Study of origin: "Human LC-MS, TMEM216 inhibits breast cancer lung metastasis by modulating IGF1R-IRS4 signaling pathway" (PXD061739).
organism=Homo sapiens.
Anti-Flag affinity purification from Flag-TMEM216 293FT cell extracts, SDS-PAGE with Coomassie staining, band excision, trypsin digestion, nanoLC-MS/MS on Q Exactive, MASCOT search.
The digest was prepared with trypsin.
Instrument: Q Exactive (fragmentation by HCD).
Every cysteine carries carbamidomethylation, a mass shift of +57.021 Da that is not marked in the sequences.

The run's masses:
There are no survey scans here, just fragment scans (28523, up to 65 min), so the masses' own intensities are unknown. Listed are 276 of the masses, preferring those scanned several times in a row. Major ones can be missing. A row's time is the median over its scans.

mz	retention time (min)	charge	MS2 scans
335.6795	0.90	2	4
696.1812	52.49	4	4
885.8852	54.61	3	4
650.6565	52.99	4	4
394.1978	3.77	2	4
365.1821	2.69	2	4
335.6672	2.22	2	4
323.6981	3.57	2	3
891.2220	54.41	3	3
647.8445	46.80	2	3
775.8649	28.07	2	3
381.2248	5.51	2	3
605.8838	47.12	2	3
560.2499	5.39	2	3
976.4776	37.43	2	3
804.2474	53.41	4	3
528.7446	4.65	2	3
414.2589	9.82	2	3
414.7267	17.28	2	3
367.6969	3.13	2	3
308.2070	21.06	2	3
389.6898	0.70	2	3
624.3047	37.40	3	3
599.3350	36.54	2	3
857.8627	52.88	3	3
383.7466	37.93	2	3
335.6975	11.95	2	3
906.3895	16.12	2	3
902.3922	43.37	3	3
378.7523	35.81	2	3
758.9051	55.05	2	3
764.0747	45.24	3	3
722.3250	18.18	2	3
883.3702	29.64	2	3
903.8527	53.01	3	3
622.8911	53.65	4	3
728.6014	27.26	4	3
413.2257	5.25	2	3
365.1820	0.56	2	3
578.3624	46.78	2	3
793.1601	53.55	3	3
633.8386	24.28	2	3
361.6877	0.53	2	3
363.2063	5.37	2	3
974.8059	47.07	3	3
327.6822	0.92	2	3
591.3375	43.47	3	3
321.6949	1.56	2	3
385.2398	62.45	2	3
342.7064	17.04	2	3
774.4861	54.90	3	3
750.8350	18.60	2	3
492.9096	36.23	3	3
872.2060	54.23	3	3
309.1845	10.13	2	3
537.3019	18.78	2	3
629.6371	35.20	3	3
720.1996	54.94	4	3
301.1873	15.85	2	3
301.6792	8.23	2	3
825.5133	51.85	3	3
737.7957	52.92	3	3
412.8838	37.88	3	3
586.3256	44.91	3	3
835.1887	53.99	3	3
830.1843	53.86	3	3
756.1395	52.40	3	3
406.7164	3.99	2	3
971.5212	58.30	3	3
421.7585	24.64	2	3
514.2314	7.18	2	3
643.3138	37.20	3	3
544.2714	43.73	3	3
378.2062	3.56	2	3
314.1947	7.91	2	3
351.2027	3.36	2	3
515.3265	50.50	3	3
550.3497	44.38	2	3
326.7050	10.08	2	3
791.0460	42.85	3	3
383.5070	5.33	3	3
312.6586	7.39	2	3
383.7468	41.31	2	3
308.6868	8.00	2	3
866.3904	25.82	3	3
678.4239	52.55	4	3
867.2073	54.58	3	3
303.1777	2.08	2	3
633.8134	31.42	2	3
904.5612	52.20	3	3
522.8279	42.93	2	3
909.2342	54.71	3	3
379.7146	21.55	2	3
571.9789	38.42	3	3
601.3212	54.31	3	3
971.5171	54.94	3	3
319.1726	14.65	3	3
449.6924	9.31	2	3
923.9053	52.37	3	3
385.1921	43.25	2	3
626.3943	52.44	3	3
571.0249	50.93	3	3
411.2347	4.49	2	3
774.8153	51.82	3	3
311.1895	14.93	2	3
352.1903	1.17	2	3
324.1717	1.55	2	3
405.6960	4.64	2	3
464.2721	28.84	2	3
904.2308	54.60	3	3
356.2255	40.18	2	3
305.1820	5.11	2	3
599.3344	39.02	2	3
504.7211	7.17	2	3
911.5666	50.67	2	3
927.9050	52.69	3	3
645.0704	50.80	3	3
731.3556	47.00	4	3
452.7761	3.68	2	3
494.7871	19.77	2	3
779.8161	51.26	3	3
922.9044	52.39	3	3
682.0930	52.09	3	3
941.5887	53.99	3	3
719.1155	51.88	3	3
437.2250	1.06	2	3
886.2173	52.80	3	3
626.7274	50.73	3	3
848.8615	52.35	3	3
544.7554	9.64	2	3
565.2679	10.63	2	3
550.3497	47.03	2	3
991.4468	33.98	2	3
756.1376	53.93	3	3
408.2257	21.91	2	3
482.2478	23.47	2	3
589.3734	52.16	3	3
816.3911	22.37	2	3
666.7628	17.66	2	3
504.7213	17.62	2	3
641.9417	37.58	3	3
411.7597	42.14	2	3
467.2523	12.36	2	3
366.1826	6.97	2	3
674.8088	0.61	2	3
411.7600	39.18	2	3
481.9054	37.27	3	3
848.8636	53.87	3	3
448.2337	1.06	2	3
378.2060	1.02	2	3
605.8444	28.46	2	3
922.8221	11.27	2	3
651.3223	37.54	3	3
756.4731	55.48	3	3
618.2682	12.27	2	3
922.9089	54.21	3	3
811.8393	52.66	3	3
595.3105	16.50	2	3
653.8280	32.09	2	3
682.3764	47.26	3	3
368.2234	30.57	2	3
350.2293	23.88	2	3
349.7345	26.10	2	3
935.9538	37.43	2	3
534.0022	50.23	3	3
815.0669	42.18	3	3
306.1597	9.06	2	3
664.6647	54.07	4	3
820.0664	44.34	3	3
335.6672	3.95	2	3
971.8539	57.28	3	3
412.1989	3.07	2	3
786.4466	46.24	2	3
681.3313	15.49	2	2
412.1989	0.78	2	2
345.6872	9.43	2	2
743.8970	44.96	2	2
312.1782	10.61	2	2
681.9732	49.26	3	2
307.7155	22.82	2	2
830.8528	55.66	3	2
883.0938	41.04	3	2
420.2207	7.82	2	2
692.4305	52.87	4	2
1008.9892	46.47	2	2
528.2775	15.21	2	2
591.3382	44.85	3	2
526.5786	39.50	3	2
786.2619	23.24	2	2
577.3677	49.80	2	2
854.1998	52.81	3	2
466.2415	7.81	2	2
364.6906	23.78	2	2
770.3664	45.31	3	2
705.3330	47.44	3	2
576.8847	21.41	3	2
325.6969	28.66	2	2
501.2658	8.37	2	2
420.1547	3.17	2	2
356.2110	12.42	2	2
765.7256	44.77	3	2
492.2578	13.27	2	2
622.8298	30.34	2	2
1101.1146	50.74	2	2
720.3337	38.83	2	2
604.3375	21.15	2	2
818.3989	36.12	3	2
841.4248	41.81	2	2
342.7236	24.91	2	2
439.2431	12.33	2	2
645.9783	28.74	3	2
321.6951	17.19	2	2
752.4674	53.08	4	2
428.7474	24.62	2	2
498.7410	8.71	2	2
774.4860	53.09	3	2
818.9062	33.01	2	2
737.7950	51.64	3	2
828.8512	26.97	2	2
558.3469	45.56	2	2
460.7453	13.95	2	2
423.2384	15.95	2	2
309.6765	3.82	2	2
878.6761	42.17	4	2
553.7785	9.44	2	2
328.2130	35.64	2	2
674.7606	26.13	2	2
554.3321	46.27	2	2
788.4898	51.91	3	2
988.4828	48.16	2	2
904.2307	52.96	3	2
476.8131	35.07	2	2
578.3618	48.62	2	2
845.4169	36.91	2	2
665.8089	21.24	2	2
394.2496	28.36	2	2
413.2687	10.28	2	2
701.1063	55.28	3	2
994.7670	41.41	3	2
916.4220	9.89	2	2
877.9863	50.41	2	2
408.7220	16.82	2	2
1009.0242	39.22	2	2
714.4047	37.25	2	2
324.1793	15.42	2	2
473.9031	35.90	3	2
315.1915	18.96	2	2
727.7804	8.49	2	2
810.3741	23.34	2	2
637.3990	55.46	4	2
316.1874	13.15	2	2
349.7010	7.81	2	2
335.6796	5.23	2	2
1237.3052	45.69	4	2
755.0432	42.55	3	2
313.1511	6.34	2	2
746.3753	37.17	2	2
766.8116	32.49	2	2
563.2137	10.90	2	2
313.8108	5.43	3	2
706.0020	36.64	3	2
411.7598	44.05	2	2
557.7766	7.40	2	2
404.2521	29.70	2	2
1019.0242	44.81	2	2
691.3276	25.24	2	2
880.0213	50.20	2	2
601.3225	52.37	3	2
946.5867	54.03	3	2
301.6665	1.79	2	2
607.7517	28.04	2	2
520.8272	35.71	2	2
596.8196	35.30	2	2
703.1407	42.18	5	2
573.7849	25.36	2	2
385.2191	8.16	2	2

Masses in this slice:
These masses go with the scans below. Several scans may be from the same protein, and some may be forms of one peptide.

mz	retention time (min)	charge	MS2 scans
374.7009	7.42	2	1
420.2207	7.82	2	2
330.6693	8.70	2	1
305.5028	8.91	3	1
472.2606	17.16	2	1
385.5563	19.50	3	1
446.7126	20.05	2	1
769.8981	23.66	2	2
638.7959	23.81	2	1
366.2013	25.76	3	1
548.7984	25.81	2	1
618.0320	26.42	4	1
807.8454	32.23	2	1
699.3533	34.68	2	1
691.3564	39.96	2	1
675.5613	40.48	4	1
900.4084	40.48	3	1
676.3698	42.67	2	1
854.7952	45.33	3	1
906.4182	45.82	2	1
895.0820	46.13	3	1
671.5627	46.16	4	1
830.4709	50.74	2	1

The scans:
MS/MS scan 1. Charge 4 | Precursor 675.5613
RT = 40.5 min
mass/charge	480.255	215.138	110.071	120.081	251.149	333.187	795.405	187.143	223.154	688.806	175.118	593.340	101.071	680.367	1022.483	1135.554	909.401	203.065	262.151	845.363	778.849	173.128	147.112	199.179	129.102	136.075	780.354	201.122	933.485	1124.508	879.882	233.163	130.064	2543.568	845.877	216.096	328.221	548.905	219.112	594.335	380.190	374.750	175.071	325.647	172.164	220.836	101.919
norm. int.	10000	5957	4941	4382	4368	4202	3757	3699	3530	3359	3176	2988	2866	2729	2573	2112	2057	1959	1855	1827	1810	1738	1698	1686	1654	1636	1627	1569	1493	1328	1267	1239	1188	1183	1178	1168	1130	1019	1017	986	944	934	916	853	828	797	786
Explained peaks:
- 175.118: y1+ +R
- 262.151: y2+ +S
- 333.187: y3+ +A
- 480.255: y4+ +F
- 593.340: y5+ +L
- 680.367: y6+ +S
- 795.405: y7+ +D
- 251.149: b2+ +HL
- 380.190: b3+ +E
- 688.806: b10++
- 845.363: b13++ +PTD
- 778.849: b12-H2O++
- 879.882: b14-H2O++
- 223.154: a2+
- 173.128: SL-CO internal
- 175.071: DS-CO internal
- 201.122: SL internal
- 203.065: DS internal
- 216.096: SQ internal
- 219.112: FA internal
- 101.071: imm(Q)
- 110.071: imm(H)
- 120.081: imm(F)
- 136.075: imm(Y)
Ranking:
* HLEYYLLHCM(+15.99)PTDSQDSLFASR	confident

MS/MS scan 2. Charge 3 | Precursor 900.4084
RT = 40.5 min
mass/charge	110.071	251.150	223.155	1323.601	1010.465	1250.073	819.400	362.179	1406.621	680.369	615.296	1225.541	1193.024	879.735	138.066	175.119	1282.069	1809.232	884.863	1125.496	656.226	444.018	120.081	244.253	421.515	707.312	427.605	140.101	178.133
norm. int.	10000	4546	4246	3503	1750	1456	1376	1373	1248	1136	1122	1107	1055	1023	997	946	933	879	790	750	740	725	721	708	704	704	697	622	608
Same neutral mass as scan 1, at another charge and at about the same time. Recurring here: that scan's b2+, y1+ and y6+.
Explained peaks:
- 175.119: y1+ +R
- 680.369: y6+
- 1125.496: y10+
- 1323.601: y12+ +PT
- 251.150: b2+ +HL
- 819.400: b6+
- 615.296: b9++ +LHC
- 362.179: b3-H2O+
- 223.155: a2+
- 110.071: imm(H)
- 120.081: imm(F)
Ranking:
* HLEYYLLHCM(+15.99)PTDSQDSLFASR	probable

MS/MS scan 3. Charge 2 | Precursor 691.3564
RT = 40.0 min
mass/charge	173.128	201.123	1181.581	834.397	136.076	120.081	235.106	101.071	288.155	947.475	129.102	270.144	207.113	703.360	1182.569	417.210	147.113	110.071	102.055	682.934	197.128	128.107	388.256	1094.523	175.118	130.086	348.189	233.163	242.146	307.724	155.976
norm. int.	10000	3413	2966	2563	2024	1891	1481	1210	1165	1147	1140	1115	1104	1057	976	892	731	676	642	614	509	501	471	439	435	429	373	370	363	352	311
Explained peaks:
- 147.113: y1+ +K
- 388.256: y3+ +QL
- 703.360: y6+ +ADE
- 834.397: y7+ +M
- 947.475: y8+ +I
- 1181.581: y10+ +SF
- 201.123: b2+ +TV
- 288.155: b3+ +S
- 129.102: y1-H2O+
- 130.086: y1-NH3+
- 270.144: b3-H2O+
- 417.210: b4-H2O+
- 173.128: a2+
- 207.113: SF-CO internal
- 235.106: SF internal
- 348.189: SFI internal
- 101.071: imm(Q)
- 102.055: imm(E)
- 120.081: imm(F)
Ranking:
* TVSFIMADEQLK	confident

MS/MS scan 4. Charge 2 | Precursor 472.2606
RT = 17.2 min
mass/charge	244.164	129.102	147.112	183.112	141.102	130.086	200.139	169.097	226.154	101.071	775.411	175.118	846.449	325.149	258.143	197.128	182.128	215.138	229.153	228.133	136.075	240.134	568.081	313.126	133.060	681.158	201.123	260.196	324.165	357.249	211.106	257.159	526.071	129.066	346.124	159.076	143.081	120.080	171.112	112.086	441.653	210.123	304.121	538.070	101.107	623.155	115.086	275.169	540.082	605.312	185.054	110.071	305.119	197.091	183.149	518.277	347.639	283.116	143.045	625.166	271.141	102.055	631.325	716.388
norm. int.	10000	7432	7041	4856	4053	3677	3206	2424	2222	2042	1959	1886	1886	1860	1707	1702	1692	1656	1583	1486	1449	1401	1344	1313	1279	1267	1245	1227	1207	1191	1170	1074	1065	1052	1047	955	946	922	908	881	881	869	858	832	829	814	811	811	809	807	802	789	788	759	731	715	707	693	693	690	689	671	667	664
Explained peaks:
- 147.112: y1+ +K
- 260.196: y2+ +L
- 518.277: y4+ +EE
- 605.312: y5+ +S
- 775.411: y7+ +AV
- 846.449: y8+ +A
- 169.097: b2+ +PA
- 240.134: b3+ +A
- 129.102: y1-H2O+
- 130.086: y1-NH3+
- 141.102: a2+
- 258.143: AVS internal
- 346.124: SEE internal
- 101.107: imm(K)
- 102.055: imm(E)
Ranking:
* PAAVSEELK	confident

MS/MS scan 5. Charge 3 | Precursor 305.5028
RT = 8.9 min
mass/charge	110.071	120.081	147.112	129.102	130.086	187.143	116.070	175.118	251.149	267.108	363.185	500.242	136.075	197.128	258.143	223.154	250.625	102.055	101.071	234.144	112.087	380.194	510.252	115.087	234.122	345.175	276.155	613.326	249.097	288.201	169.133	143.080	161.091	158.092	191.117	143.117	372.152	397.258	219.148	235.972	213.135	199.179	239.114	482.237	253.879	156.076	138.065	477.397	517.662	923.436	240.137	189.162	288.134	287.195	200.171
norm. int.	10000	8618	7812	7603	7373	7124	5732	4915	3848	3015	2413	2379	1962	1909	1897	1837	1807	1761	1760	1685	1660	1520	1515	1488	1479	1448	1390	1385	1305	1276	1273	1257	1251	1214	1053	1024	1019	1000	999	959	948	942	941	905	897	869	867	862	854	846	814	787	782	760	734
Explained peaks:
- 147.112: y1+ +K
- 234.144: y2+ +S
- 363.185: y3+ +E
- 500.242: y4+ +H
- 250.625: y4++
- 613.326: y5+ +L
- 129.102: y1-H2O+
- 130.086: y1-NH3+
- 345.175: y3-H2O+
- 482.237: y4-H2O+
- 161.091: a2+
- 102.055: imm(E)
- 110.071: imm(H)
Ranking:
* STILHESK	confident

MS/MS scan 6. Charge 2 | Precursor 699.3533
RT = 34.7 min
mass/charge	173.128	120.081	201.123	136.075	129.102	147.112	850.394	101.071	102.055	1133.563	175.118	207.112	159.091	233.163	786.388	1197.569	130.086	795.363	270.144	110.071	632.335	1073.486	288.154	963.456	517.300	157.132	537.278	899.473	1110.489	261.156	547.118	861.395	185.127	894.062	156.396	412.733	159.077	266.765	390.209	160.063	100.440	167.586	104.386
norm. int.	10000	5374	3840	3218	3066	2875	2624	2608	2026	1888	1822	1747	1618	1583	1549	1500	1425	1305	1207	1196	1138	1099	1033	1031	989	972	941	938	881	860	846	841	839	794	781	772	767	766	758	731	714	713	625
Against scan 3, this peptide measures about 15.99 Da heavier. The peaks in common include scan 3's b2+, b3+ and y1+. Moved by the same mass: scan 3's y7+ to 850.394, y10+ to 1197.569.
Explained peaks:
- 147.112: y1+ +K
- 517.300: y4+ +EQL
- 850.394: y7+ +M(+15.99)AD
- 1197.569: y10+ +SFI
- 201.123: b2+ +TV
- 288.154: b3+ +S
- 129.102: y1-H2O+
- 130.086: y1-NH3+
- 270.144: b3-H2O+
- 173.128: a2+
- 233.163: FI-CO internal
- 261.156: FI internal
- 101.071: imm(Q)
- 102.055: imm(E)
- 120.081: imm(F)
Ranking:
* TVSFIM(+15.99)ADEQLK	confident

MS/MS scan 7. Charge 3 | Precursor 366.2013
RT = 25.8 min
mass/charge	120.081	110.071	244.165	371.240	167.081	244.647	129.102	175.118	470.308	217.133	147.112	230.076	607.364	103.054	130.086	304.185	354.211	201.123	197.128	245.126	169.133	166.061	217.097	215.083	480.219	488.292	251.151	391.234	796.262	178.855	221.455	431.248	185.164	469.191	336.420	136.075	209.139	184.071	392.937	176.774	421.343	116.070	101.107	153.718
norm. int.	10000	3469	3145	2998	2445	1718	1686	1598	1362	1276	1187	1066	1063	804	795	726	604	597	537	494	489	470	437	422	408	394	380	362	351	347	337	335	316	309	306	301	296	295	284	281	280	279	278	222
Explained peaks:
- 175.118: y1+ +R
- 371.240: y3+ +PV
- 470.308: y4+ +V
- 607.364: y5+ +H
- 304.185: y5++
- 354.211: y3-NH3+
- 169.133: VP-CO internal
- 197.128: VP internal
- 230.076: ND internal
- 251.151: IH internal
- 480.219: NDIH internal
- 110.071: imm(H)
- 120.081: imm(F)
Ranking:
* FNDIHVPVR	confident

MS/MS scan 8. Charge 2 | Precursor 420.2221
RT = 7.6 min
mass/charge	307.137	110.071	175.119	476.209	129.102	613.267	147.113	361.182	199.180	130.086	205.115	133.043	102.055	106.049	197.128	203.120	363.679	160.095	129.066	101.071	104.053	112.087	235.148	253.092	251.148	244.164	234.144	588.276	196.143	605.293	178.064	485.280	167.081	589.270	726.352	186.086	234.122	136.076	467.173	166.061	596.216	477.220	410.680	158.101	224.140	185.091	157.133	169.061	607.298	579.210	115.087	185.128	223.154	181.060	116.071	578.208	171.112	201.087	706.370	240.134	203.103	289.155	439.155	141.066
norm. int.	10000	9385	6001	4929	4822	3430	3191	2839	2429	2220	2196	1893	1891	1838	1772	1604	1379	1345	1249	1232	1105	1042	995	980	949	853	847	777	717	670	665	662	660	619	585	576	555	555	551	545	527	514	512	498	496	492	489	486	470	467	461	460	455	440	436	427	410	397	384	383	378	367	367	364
Explained peaks:
- 175.119: y1+ +R
- 361.182: y3+ +AD
- 476.209: y4+ +D
- 613.267: y5+ +H
- 307.137: y5++
- 726.352: y6+ +L
- 363.679: y6++
- 240.134: b4++
- 199.180: a2+
- 223.154: LH-CO internal
- 251.148: LH internal
- 253.092: HD internal
- 439.155: HDAD internal
- 110.071: imm(H)
- 112.087: imm(R-NH3)
Ranking:
* ILHDADR	probable

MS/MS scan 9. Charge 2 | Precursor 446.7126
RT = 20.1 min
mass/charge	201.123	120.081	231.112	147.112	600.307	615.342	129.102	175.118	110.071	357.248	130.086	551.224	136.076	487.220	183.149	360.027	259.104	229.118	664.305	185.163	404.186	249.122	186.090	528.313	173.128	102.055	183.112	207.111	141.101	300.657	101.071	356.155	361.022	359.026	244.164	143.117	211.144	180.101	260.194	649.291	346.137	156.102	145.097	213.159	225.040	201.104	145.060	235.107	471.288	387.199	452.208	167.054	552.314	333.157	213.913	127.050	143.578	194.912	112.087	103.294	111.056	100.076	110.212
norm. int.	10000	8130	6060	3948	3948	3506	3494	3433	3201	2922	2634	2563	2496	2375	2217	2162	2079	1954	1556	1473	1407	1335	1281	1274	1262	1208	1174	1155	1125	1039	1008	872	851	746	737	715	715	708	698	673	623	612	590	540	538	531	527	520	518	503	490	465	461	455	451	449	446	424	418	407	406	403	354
Explained peaks:
- 175.118: y1+ +R
- 404.186: y3+ +ND
- 551.224: y4+ +M(+15.99)
- 664.305: y5+ +L
- 229.118: b2+ +DL
- 487.220: y4-CH4SO+
- 600.307: y5-CH4SO+
- 201.123: a2+
- 112.087: imm(R-NH3)
Ranking:
* DLLM(+15.99)NDR	probable

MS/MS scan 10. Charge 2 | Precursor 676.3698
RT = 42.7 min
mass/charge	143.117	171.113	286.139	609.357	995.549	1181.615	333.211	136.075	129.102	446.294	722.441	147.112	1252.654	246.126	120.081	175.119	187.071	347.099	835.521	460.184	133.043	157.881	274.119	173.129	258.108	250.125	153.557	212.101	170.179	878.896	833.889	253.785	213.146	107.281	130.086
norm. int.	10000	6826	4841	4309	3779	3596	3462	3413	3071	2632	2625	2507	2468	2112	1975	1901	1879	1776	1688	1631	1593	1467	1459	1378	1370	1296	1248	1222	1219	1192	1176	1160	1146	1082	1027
Explained peaks:
- 147.112: y1+ +K
- 333.211: y3+ +SV
- 446.294: y4+ +L
- 609.357: y5+ +Y
- 722.441: y6+ +I
- 835.521: y7+ +L
- 995.549: y8+ +C
- 1181.615: y10+ +DA
- 1252.654: y11+ +A
- 171.113: b2+ +VA
- 286.139: b3+ +D
- 129.102: y1-H2O+
- 130.086: y1-NH3+
- 143.117: a2+
- 187.071: AD internal
- 246.126: CL-CO internal
- 258.108: ADA internal
- 274.119: CL internal
- 347.099: DAC internal
- 460.184: DACL internal
- 133.043: imm(C(cam))
- 136.075: imm(Y)
Ranking:
* VADACLIYLSVK	confident

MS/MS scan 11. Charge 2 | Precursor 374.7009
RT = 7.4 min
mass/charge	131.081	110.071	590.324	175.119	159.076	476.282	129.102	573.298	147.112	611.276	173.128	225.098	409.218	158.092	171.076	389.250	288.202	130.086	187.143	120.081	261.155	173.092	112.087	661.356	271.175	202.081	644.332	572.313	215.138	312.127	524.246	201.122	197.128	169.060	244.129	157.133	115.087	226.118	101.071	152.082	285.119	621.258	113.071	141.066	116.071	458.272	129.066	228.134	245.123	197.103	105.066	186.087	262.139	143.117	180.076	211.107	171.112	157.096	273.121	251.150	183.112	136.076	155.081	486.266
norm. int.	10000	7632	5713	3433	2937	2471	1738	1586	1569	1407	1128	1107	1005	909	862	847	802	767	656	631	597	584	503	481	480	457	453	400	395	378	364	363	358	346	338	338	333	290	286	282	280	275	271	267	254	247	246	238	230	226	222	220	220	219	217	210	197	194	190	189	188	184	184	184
Explained peaks:
- 175.119: y1+ +R
- 288.202: y2+ +L
- 389.250: y3+ +T
- 476.282: y4+ +S
- 590.324: y5+ +N
- 661.356: y6+ +A
- 159.076: b2+ +SA
- 273.121: b3+ +N
- 158.092: y1-NH3+
- 271.175: y2-NH3+
- 458.272: y4-H2O+
- 572.313: y5-H2O+
- 573.298: y5-NH3+
- 644.332: y6-NH3+
- 141.066: b2-H2O+
- 131.081: a2+
- 245.123: a3+
- 186.087: AN internal
- 187.143: TL-CO internal
- 197.128: TL-H2O internal
- 202.081: NS internal
- 215.138: TL internal
- 112.087: imm(R-NH3)
Ranking:
* SANSTLR	confident

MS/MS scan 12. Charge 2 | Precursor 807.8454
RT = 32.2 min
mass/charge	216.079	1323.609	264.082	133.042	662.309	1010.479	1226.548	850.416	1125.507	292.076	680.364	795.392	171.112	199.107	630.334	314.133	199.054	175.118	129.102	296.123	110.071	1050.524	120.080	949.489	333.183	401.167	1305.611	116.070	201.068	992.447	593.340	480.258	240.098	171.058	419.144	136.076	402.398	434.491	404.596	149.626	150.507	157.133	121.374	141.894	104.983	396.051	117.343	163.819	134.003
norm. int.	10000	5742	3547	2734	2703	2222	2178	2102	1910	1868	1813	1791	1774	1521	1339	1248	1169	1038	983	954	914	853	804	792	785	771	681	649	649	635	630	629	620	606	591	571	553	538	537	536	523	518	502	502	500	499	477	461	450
Compared with scan 2, the neutral mass is about 1084.53 Da lighter. Recurring here: scan 2's y1+, y6+, y10+ and y12+.
Explained peaks:
- 175.118: y1+ +R
- 333.183: y3+ +AS
- 480.258: y4+ +F
- 593.340: y5+ +L
- 680.364: y6+ +S
- 795.392: y7+ +D
- 1010.479: y9+ +SQ
- 1125.507: y10+ +D
- 1226.548: y11+ +T
- 1323.609: y12+ +P
- 662.309: y12++
- 292.076: b2+ +CM
- 1305.611: y12-H2O+
- 133.042: a1+
- 264.082: a2+
- 171.112: PT-CO internal
- 199.107: PT internal
- 296.123: PTD-H2O internal
- 314.133: PTD internal
- 120.080: imm(F)
Ranking:
* CMPTDSQDSLFASR	confident

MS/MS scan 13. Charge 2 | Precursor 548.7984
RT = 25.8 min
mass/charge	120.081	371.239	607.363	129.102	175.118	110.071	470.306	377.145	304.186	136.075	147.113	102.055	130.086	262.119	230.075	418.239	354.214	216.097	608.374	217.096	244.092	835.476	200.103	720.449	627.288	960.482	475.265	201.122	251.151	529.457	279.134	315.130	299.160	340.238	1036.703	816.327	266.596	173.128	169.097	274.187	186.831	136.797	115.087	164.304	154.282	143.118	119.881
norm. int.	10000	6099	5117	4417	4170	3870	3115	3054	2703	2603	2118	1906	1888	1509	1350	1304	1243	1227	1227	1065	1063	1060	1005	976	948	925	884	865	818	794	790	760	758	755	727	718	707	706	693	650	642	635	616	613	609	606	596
Same neutral mass as scan 7, at another charge and at about the same time. Shared peaks include scan 7's y1+, y3+, y4+, y5+ and y5++.
Explained peaks:
- 175.118: y1+ +R
- 274.187: y2+ +V
- 371.239: y3+ +P
- 470.306: y4+ +V
- 607.363: y5+ +H
- 304.186: y5++
- 720.449: y6+ +I
- 835.476: y7+ +D
- 418.239: y7++
- 475.265: y8++ +N
- 262.119: b2+ +FN
- 377.145: b3+ +D
- 627.288: b5+ +IH
- 354.214: y3-NH3+
- 230.075: ND internal
- 251.151: IH internal
- 110.071: imm(H)
- 120.081: imm(F)
Ranking:
* FNDIHVPVR	confident

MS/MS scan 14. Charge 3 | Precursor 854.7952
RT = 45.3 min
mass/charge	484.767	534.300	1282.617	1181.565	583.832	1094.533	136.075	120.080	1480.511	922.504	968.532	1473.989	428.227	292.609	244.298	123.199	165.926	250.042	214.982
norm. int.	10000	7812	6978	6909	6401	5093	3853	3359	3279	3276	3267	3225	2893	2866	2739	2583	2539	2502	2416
Explained peaks:
- 922.504: y8+
- 1094.533: y10+ +GD
- 1181.565: y11+ +S
- 1282.617: y12+ +T
- 428.227: b8++
- 968.532: b9+ +L
- 484.767: b9++
- 534.300: b10++ +V
- 583.832: b11++ +V
- 136.075: imm(Y)
Ranking:
* VPSPHLSHLVVLTSGDTLYGLAER selected as M+1	probable

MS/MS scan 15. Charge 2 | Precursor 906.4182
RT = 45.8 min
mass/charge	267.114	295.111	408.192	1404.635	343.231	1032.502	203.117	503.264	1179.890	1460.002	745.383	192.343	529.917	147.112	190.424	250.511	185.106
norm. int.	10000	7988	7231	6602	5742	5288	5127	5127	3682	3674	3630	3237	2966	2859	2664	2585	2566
Explained peaks:
- 147.112: y1+ +K
- 343.231: y3+ +PV
- 503.264: y4+ +C
- 745.383: y6+ +EL
- 1032.502: y8+ +TW
- 1404.635: y11+ +ENE
- 295.111: b2+ +M(+15.99)F
- 408.192: b3+ +L
- 267.114: a2+
Ranking:
* M(+15.99)FLENETWELCPVK	confident

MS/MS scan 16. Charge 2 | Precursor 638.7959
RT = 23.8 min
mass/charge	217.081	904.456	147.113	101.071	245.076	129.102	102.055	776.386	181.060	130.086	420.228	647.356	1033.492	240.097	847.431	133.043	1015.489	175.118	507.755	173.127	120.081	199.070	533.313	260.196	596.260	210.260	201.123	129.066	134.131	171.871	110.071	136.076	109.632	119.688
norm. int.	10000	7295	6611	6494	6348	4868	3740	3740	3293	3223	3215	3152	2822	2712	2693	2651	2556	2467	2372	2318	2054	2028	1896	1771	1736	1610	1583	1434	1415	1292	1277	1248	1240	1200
Explained peaks:
- 147.113: y1+ +K
- 260.196: y2+ +I
- 420.228: y3+ +C
- 533.313: y4+ +L
- 647.356: y5+ +N
- 776.386: y6+ +E
- 847.431: y7+ +A
- 904.456: y8+ +G
- 245.076: b2+ +DE
- 129.102: y1-H2O+
- 130.086: y1-NH3+
- 1015.489: y9-NH3+
- 507.755: y9-H2O++
- 217.081: a2+
- 129.066: GA internal
- 101.071: imm(Q)
- 102.055: imm(E)
- 133.043: imm(C(cam))
Ranking:
* DEQGAENLCIK	confident

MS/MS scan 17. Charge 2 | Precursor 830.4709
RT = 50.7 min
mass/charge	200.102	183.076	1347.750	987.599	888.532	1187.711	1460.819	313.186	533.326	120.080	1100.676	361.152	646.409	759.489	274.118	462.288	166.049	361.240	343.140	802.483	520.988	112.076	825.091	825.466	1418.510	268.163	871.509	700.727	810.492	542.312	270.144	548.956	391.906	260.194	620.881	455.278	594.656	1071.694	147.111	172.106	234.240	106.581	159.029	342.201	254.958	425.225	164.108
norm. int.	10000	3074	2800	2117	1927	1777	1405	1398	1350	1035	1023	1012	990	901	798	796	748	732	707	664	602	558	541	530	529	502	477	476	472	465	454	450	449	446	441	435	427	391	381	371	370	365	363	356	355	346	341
Explained peaks:
- 147.111: y1+ +K
- 260.194: y2+ +L
- 361.240: y3+ +T
- 462.288: y4+ +T
- 533.326: y5+ +A
- 646.409: y6+ +L
- 759.489: y7+ +L
- 888.532: y8+ +E
- 987.599: y9+ +V
- 1100.676: y10+ +L
- 1187.711: y11+ +S
- 1347.750: y12+ +C
- 1460.819: y13+ +I
- 200.102: b2+ +AQ
- 313.186: b3+ +I
- 871.509: y8-NH3+
- 183.076: b2-NH3+
- 172.106: a2+
- 274.118: IC internal
- 342.201: LVE internal
- 343.140: ICS-H2O internal
- 361.152: ICS internal
- 455.278: LVEL internal
Ranking:
* AQICSLVELLATTLK	confident

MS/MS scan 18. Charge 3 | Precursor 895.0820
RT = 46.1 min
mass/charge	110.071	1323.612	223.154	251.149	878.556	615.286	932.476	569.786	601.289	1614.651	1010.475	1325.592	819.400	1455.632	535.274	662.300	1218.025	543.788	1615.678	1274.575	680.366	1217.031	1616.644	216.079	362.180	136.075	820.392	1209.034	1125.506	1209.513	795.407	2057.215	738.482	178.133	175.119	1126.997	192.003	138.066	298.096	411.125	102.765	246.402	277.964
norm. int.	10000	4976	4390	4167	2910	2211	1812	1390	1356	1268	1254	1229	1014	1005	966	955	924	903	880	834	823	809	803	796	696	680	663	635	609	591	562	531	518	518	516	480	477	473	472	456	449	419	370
Against scan 2, the neutral mass is about 15.98 Da lighter. Shared peaks include scan 2's b2+, b6+, b9++, y1+, y6+, y10+ and y12+.
Explained peaks:
- 175.119: y1+ +R
- 680.366: y6+
- 795.407: y7+ +D
- 1010.475: y9+ +SQ
- 1125.506: y10+ +D
- 1323.612: y12+ +PT
- 662.300: y12++
- 1614.651: y14+ +CM
- 1217.031: y20++
- 251.149: b2+ +HL
- 819.400: b6+
- 932.476: b7+ +L
- 535.274: b8++ +H
- 615.286: b9++ +C
- 1209.513: y11-NH3+
- 362.180: b3-H2O+
- 223.154: a2+
- 298.096: HC internal
- 110.071: imm(H)
- 136.075: imm(Y)
Ranking:
* HLEYYLLHCMPTDSQDSLFASR	confident

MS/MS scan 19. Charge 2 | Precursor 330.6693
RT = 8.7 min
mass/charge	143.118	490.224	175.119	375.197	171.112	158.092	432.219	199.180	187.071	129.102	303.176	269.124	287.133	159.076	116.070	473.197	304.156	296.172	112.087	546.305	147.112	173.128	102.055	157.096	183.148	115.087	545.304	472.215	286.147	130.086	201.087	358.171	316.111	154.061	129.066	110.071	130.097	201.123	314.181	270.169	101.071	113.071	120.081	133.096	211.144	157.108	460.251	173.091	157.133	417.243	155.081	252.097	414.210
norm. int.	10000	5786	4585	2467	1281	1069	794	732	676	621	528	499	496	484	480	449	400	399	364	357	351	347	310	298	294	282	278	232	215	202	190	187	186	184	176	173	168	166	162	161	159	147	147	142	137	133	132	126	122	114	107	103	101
Explained peaks:
- 147.112: y1+ +K
- 375.197: y4+ +GNG
- 490.224: y5+ +D
- 171.112: b2+ +GI
- 129.102: y1-H2O+
- 130.086: y1-NH3+
- 358.171: y4-NH3+
- 472.215: y5-H2O+
- 473.197: y5-NH3+
- 143.118: a2+
Ranking:
* GIDGNGK	likely

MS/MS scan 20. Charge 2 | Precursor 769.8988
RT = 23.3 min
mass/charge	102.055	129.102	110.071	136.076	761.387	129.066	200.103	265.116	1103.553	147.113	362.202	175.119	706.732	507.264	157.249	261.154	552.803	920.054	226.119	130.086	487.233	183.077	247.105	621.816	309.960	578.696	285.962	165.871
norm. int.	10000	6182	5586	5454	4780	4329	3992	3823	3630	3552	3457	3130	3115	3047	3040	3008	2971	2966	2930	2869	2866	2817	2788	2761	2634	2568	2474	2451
Explained peaks:
- 147.113: y1+ +K
- 261.154: y2+ +N
- 362.202: y3+ +T
- 1103.553: y9+
- 200.103: b2+ +QA
- 129.102: y1-H2O+
- 130.086: y1-NH3+
- 183.077: b2-NH3+
- 761.387: prec-NH3++
- 110.071: imm(H)
Ranking:
* QAVHCIHAIFTNK	probable

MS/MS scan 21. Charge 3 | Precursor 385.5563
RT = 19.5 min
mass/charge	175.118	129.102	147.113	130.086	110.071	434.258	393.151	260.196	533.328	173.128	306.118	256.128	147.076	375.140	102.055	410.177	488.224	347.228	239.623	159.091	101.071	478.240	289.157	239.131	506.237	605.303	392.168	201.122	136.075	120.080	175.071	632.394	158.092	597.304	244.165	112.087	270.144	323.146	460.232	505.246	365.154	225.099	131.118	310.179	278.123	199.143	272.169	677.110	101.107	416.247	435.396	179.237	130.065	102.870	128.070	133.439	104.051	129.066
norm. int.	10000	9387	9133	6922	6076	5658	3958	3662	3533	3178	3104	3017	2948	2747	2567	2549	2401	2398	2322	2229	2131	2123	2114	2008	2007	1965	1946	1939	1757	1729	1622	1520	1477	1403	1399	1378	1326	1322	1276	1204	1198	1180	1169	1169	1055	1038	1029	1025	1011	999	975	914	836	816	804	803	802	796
Explained peaks:
- 147.113: y1+ +K
- 260.196: y2+ +L
- 347.228: y3+ +S
- 434.258: y4+ +S
- 533.328: y5+ +V
- 632.394: y6+ +V
- 323.146: b3+ +QGH
- 410.177: b4+ +S
- 129.102: y1-H2O+
- 130.086: y1-NH3+
- 416.247: y4-H2O+
- 306.118: b3-NH3+
- 392.168: b4-H2O+
- 393.151: b4-NH3+
- 505.246: b5-H2O+
- 506.237: b5-NH3+
- 605.303: b6-NH3+
- 101.071: a1+
- 158.092: a2+
- 147.076: SS-CO internal
- 173.128: SI-CO internal
- 175.071: SS internal
- 199.143: VV internal
- 201.122: SI internal
- 225.099: HS internal
- 101.107: imm(K)
- 110.071: imm(H)
Ranking:
* QGHSIVVSSLK	confident

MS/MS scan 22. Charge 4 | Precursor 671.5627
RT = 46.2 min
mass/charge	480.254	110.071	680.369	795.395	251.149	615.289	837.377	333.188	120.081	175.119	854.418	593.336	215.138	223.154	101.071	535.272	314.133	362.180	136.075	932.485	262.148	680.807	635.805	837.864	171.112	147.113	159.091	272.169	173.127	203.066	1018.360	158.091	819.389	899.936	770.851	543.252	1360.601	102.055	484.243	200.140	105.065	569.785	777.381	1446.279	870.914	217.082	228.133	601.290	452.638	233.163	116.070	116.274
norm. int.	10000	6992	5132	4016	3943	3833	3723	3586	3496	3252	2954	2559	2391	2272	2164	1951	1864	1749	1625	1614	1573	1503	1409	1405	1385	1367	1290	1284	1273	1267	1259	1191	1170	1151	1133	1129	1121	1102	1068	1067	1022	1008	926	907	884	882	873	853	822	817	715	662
Same neutral mass as scan 18, in a different charge state and at about the same time. Shared peaks include that scan's b2+, b6+, b7+, b8++, b9++, y1+, y6+ and y7+.
Explained peaks:
- 175.119: y1+ +R
- 262.148: y2+ +S
- 333.188: y3+ +A
- 480.254: y4+ +F
- 593.336: y5+ +L
- 680.369: y6+ +S
- 795.395: y7+ +D
- 251.149: b2+ +HL
- 543.252: b4+ +EY
- 819.389: b6+ +YL
- 932.485: b7+ +L
- 535.272: b8++ +H
- 615.289: b9++ +C
- 1360.601: b10+ +M
- 680.807: b10++
- 837.377: b13++ +PTD
- 158.091: y1-NH3+
- 777.381: y7-H2O+
- 362.180: b3-H2O+
- 770.851: b12-H2O++
- 223.154: a2+
- 203.066: DS internal
- 217.082: TD internal
- 314.133: PTD internal
- 101.071: imm(Q)
- 102.055: imm(E)
- 110.071: imm(H)
- 120.081: imm(F)
- 136.075: imm(Y)
Ranking:
* HLEYYLLHCMPTDSQDSLFASR	confident

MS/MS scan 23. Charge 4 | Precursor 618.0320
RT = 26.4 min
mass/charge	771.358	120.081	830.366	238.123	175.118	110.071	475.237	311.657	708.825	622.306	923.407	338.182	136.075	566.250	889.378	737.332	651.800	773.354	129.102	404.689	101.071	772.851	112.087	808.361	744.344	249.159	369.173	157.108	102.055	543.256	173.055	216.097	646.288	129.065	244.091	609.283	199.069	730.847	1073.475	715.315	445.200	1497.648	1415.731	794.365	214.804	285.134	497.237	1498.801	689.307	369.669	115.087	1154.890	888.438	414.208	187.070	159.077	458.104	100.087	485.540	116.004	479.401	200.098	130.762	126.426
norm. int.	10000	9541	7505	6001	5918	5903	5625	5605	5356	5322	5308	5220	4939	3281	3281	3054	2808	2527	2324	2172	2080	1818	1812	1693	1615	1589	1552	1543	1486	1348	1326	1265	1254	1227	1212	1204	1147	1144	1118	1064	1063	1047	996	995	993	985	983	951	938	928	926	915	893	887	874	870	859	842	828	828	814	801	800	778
Explained peaks:
- 175.118: y1+ +R
- 622.306: y5+
- 311.657: y5++
- 737.332: y6+ +D
- 369.173: y6++
- 808.361: y7+ +A
- 404.689: y7++
- 157.108: y1-H2O+
- 101.071: imm(Q)
- 112.087: imm(R-NH3)
Ranking:
* RIGDPQLVICM(+15.99)DCSADTMTNR	possible

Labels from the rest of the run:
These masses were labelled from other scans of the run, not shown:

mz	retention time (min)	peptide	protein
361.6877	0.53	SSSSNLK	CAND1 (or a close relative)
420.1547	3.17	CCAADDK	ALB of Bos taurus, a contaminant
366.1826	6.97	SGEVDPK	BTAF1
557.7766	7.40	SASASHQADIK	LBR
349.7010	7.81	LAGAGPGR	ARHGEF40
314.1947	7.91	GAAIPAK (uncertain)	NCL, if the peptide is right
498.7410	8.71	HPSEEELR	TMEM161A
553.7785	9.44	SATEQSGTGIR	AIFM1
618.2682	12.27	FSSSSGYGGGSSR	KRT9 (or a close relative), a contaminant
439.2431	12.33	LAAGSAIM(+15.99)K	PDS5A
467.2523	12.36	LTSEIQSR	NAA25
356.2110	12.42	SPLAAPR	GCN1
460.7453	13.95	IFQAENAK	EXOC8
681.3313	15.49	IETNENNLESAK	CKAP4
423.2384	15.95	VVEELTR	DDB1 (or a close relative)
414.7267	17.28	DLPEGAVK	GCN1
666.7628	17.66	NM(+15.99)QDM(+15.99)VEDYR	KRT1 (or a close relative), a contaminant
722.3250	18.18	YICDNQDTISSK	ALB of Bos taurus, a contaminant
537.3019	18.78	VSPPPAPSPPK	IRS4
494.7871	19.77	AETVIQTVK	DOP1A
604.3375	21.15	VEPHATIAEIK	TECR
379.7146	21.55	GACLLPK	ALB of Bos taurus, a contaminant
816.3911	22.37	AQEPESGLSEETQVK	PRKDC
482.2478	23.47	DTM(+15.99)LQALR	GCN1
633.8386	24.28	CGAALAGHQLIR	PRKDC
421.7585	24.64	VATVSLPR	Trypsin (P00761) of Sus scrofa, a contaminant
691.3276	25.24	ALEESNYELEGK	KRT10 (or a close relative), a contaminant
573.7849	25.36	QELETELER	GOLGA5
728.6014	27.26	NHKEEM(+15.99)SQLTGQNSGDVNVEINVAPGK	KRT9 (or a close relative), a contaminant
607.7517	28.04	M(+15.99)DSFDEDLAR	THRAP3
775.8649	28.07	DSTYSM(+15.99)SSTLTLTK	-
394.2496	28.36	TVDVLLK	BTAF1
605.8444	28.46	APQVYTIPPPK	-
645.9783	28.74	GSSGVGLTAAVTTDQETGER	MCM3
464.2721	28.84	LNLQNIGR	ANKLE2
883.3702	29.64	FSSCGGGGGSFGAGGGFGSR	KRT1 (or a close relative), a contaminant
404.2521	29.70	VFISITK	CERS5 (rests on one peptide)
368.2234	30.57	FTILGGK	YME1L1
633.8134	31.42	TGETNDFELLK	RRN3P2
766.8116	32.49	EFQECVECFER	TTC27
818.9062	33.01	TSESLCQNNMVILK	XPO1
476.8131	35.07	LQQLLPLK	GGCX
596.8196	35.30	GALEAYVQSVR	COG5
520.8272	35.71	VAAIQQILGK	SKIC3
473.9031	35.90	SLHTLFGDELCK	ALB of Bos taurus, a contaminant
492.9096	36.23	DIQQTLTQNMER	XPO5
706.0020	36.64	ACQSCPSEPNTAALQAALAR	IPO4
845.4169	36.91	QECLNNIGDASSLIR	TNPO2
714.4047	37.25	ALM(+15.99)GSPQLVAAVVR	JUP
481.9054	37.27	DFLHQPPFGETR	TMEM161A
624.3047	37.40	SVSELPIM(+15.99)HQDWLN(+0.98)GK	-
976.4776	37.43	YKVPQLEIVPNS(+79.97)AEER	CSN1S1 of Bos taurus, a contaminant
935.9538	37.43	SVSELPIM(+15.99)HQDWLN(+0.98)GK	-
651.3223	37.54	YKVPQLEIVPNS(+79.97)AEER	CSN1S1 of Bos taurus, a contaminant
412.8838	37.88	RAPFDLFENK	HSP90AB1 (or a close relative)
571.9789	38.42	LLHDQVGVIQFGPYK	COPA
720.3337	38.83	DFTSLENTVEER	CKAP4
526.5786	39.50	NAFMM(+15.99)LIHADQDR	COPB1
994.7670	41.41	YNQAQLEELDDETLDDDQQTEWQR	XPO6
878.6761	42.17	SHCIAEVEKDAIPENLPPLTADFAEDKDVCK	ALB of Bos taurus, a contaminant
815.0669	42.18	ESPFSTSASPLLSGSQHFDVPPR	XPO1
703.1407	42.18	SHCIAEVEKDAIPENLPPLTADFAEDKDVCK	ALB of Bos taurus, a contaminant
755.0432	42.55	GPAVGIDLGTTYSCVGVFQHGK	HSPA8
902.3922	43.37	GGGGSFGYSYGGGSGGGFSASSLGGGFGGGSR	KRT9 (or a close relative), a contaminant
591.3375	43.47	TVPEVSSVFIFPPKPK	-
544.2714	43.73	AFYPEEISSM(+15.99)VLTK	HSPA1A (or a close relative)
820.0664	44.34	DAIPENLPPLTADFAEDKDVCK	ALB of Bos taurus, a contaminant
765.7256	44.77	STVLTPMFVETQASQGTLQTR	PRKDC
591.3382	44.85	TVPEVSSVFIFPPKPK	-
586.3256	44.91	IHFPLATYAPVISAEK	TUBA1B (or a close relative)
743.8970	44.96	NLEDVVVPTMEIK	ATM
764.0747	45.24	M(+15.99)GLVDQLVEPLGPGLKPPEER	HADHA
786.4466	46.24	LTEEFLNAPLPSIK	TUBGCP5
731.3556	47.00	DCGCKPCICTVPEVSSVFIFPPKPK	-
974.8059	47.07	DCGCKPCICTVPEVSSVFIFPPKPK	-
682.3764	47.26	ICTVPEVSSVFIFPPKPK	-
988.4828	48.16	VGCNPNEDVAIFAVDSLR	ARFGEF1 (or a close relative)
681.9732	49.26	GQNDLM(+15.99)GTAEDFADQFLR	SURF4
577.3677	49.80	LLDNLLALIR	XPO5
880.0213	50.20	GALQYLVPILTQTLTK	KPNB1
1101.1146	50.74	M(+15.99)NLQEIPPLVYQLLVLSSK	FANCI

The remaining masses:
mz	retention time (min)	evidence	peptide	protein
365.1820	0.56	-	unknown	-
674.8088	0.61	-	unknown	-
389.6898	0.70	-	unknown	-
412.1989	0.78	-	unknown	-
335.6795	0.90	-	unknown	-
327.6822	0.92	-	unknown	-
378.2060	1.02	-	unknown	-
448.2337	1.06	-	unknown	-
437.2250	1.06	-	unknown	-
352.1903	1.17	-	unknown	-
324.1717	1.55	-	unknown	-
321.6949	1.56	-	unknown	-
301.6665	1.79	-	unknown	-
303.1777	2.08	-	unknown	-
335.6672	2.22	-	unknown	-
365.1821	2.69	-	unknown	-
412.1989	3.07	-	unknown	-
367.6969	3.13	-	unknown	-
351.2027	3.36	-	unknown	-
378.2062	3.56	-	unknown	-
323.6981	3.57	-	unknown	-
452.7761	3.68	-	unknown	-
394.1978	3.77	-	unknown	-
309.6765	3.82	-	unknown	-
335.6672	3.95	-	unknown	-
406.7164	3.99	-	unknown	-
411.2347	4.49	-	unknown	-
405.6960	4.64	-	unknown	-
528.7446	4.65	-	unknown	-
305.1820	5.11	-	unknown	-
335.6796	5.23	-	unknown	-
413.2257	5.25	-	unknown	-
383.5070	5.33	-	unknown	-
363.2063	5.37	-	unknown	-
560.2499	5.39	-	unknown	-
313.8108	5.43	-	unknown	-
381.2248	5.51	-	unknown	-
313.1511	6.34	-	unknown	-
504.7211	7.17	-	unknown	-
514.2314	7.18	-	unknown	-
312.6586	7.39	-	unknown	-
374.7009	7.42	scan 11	SANSTLR	PDS5A (or a close relative)
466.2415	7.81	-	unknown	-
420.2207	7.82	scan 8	ILHDADR	PI4KA
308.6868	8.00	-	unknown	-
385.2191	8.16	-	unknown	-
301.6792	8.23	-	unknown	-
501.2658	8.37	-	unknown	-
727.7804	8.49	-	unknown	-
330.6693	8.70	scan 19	GIDGNGK (uncertain)	UBR4, if the peptide is right
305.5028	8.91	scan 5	STILHESK	COG1
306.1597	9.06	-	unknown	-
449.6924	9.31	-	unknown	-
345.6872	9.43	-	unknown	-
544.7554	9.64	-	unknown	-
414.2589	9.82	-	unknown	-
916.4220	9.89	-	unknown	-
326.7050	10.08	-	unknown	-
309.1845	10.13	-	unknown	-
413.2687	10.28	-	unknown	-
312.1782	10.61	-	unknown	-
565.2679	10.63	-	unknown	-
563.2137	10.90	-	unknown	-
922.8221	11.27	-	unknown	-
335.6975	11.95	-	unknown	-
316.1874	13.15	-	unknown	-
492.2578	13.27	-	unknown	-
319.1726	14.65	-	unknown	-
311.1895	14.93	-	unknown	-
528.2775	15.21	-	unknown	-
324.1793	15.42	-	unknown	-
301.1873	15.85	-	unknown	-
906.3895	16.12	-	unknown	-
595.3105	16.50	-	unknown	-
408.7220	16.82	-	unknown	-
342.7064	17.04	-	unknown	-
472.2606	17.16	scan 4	PAAVSEELK	TTI1
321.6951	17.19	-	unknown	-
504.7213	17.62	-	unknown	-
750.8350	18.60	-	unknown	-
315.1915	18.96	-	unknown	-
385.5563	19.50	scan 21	QGHSIVVSSLK	TTI1
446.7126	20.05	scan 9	DLLM(+15.99)NDR	PDS5A (or a close relative)
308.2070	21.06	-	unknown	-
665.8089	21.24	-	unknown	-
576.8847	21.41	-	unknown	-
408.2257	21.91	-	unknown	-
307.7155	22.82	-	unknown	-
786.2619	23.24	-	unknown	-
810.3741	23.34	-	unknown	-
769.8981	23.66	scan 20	QAVHCIHAIFTNK	PDS5A
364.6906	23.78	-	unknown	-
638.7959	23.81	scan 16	DEQGAENLCIK	PI4KA
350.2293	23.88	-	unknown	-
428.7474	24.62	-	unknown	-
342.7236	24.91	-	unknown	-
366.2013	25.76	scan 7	FNDIHVPVR	PDS5A
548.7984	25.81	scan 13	FNDIHVPVR	PDS5A
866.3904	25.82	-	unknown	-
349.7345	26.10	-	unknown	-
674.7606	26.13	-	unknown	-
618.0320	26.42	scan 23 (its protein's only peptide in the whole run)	RIGDPQLVICM(+15.99)DCSADTMTNR (uncertain)	AK5, if the peptide is right (rests on one peptide)
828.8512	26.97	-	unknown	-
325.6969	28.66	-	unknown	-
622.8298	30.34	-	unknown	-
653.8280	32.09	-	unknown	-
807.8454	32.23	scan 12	CMPTDSQDSLFASR	NUP205
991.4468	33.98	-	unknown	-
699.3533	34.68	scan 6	TVSFIM(+15.99)ADEQLK	TTI1
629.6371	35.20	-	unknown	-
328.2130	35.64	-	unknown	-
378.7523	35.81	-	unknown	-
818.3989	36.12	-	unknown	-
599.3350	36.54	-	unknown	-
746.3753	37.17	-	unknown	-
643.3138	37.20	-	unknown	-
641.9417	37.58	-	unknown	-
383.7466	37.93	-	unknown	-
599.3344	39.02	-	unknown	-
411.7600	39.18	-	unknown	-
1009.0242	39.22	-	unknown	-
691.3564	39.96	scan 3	TVSFIMADEQLK	TTI1
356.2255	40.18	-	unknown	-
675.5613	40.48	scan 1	HLEYYLLHCM(+15.99)PTDSQDSLFASR	NUP205
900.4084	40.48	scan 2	HLEYYLLHCM(+15.99)PTDSQDSLFASR	NUP205
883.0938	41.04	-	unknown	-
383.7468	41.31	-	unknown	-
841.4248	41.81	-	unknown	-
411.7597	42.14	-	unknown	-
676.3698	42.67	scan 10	VADACLIYLSVK	TTI1
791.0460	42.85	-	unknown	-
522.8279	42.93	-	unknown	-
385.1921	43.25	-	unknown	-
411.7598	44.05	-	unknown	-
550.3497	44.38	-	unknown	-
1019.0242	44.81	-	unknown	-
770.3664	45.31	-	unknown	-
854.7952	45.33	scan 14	VPSPHLSHLVVLTSGDTLYGLAER selected as M+1	VPS50
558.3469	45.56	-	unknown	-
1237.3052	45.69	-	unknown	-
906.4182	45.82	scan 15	M(+15.99)FLENETWELCPVK	VPS50
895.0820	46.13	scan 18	HLEYYLLHCMPTDSQDSLFASR	NUP205
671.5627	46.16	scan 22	HLEYYLLHCMPTDSQDSLFASR	NUP205
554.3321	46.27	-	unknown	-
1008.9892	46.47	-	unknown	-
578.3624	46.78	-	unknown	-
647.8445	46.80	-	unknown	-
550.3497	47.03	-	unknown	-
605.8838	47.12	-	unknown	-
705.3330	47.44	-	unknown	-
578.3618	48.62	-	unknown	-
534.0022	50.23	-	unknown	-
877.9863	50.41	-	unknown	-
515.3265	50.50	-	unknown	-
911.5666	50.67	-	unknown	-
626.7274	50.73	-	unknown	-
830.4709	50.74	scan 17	AQICSLVELLATTLK	COG1
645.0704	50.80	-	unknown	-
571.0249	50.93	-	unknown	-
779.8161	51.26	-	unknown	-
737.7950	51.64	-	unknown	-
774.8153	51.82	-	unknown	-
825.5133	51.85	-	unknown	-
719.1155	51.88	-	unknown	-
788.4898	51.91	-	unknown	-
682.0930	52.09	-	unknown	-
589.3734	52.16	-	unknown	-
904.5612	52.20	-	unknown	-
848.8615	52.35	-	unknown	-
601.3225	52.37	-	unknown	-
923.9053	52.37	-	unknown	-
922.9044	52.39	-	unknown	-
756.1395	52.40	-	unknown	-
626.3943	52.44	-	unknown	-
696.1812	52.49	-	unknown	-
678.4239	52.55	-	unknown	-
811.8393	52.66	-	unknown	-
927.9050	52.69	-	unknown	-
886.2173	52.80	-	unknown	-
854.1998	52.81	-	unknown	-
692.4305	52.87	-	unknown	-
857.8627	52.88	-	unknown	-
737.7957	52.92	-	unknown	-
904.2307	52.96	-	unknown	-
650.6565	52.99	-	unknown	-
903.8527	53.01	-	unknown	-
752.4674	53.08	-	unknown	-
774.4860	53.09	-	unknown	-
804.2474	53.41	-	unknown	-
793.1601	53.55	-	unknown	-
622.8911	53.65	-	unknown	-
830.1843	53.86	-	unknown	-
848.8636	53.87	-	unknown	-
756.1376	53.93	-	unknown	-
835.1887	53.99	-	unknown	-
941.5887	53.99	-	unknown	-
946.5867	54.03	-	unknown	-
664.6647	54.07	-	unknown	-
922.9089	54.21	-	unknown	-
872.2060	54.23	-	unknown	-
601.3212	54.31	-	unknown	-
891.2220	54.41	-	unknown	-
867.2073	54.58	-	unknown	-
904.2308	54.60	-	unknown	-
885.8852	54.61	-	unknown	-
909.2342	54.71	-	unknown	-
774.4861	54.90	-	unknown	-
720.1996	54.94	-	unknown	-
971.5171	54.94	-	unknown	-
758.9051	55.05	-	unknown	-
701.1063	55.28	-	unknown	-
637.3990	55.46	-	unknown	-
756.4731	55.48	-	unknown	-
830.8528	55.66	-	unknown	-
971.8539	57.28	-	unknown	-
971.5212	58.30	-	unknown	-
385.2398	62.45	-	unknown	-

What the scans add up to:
- Scans 1, 2, 12, 18 and 22: 2 peptides of Nuclear pore complex protein Nup205 (NUP205, Q92621). These scans cover residues 1907-1928 of its 2012 residues.
- Scans 3, 4, 6, 10 and 21: 4 peptides of TELO2-interacting protein 1 homolog (TTI1, O43156). These scans cover residues 112-120, 227-237, 242-253 and 1007-1018 of its 1089 residues.
- Scans 5 and 17: 2 peptides of Conserved oligomeric Golgi complex subunit 1 (COG1, Q8WTW3). These scans cover residues 188-195 and 253-267 of its 980 residues.
- Scans 7, 9, 11, 13 and 20: 4 peptides of Sister chromatid cohesion protein PDS5 homolog A (PDS5A, Q29RF7). These scans cover residues 332-340, 738-750, 806-812 and 856-862 of its 1337 residues. 2 of the peptides could also come from a close relative.
- Scans 8 and 16: 2 peptides of Phosphatidylinositol 4-kinase alpha (PI4KA, P42356). These scans cover residues 417-423 and 451-461 of its 2102 residues.
- Scans 14 and 15: 2 peptides of Syndetin (VPS50, Q96JG6). These scans cover residues 462-475 and 706-729 of its 964 residues.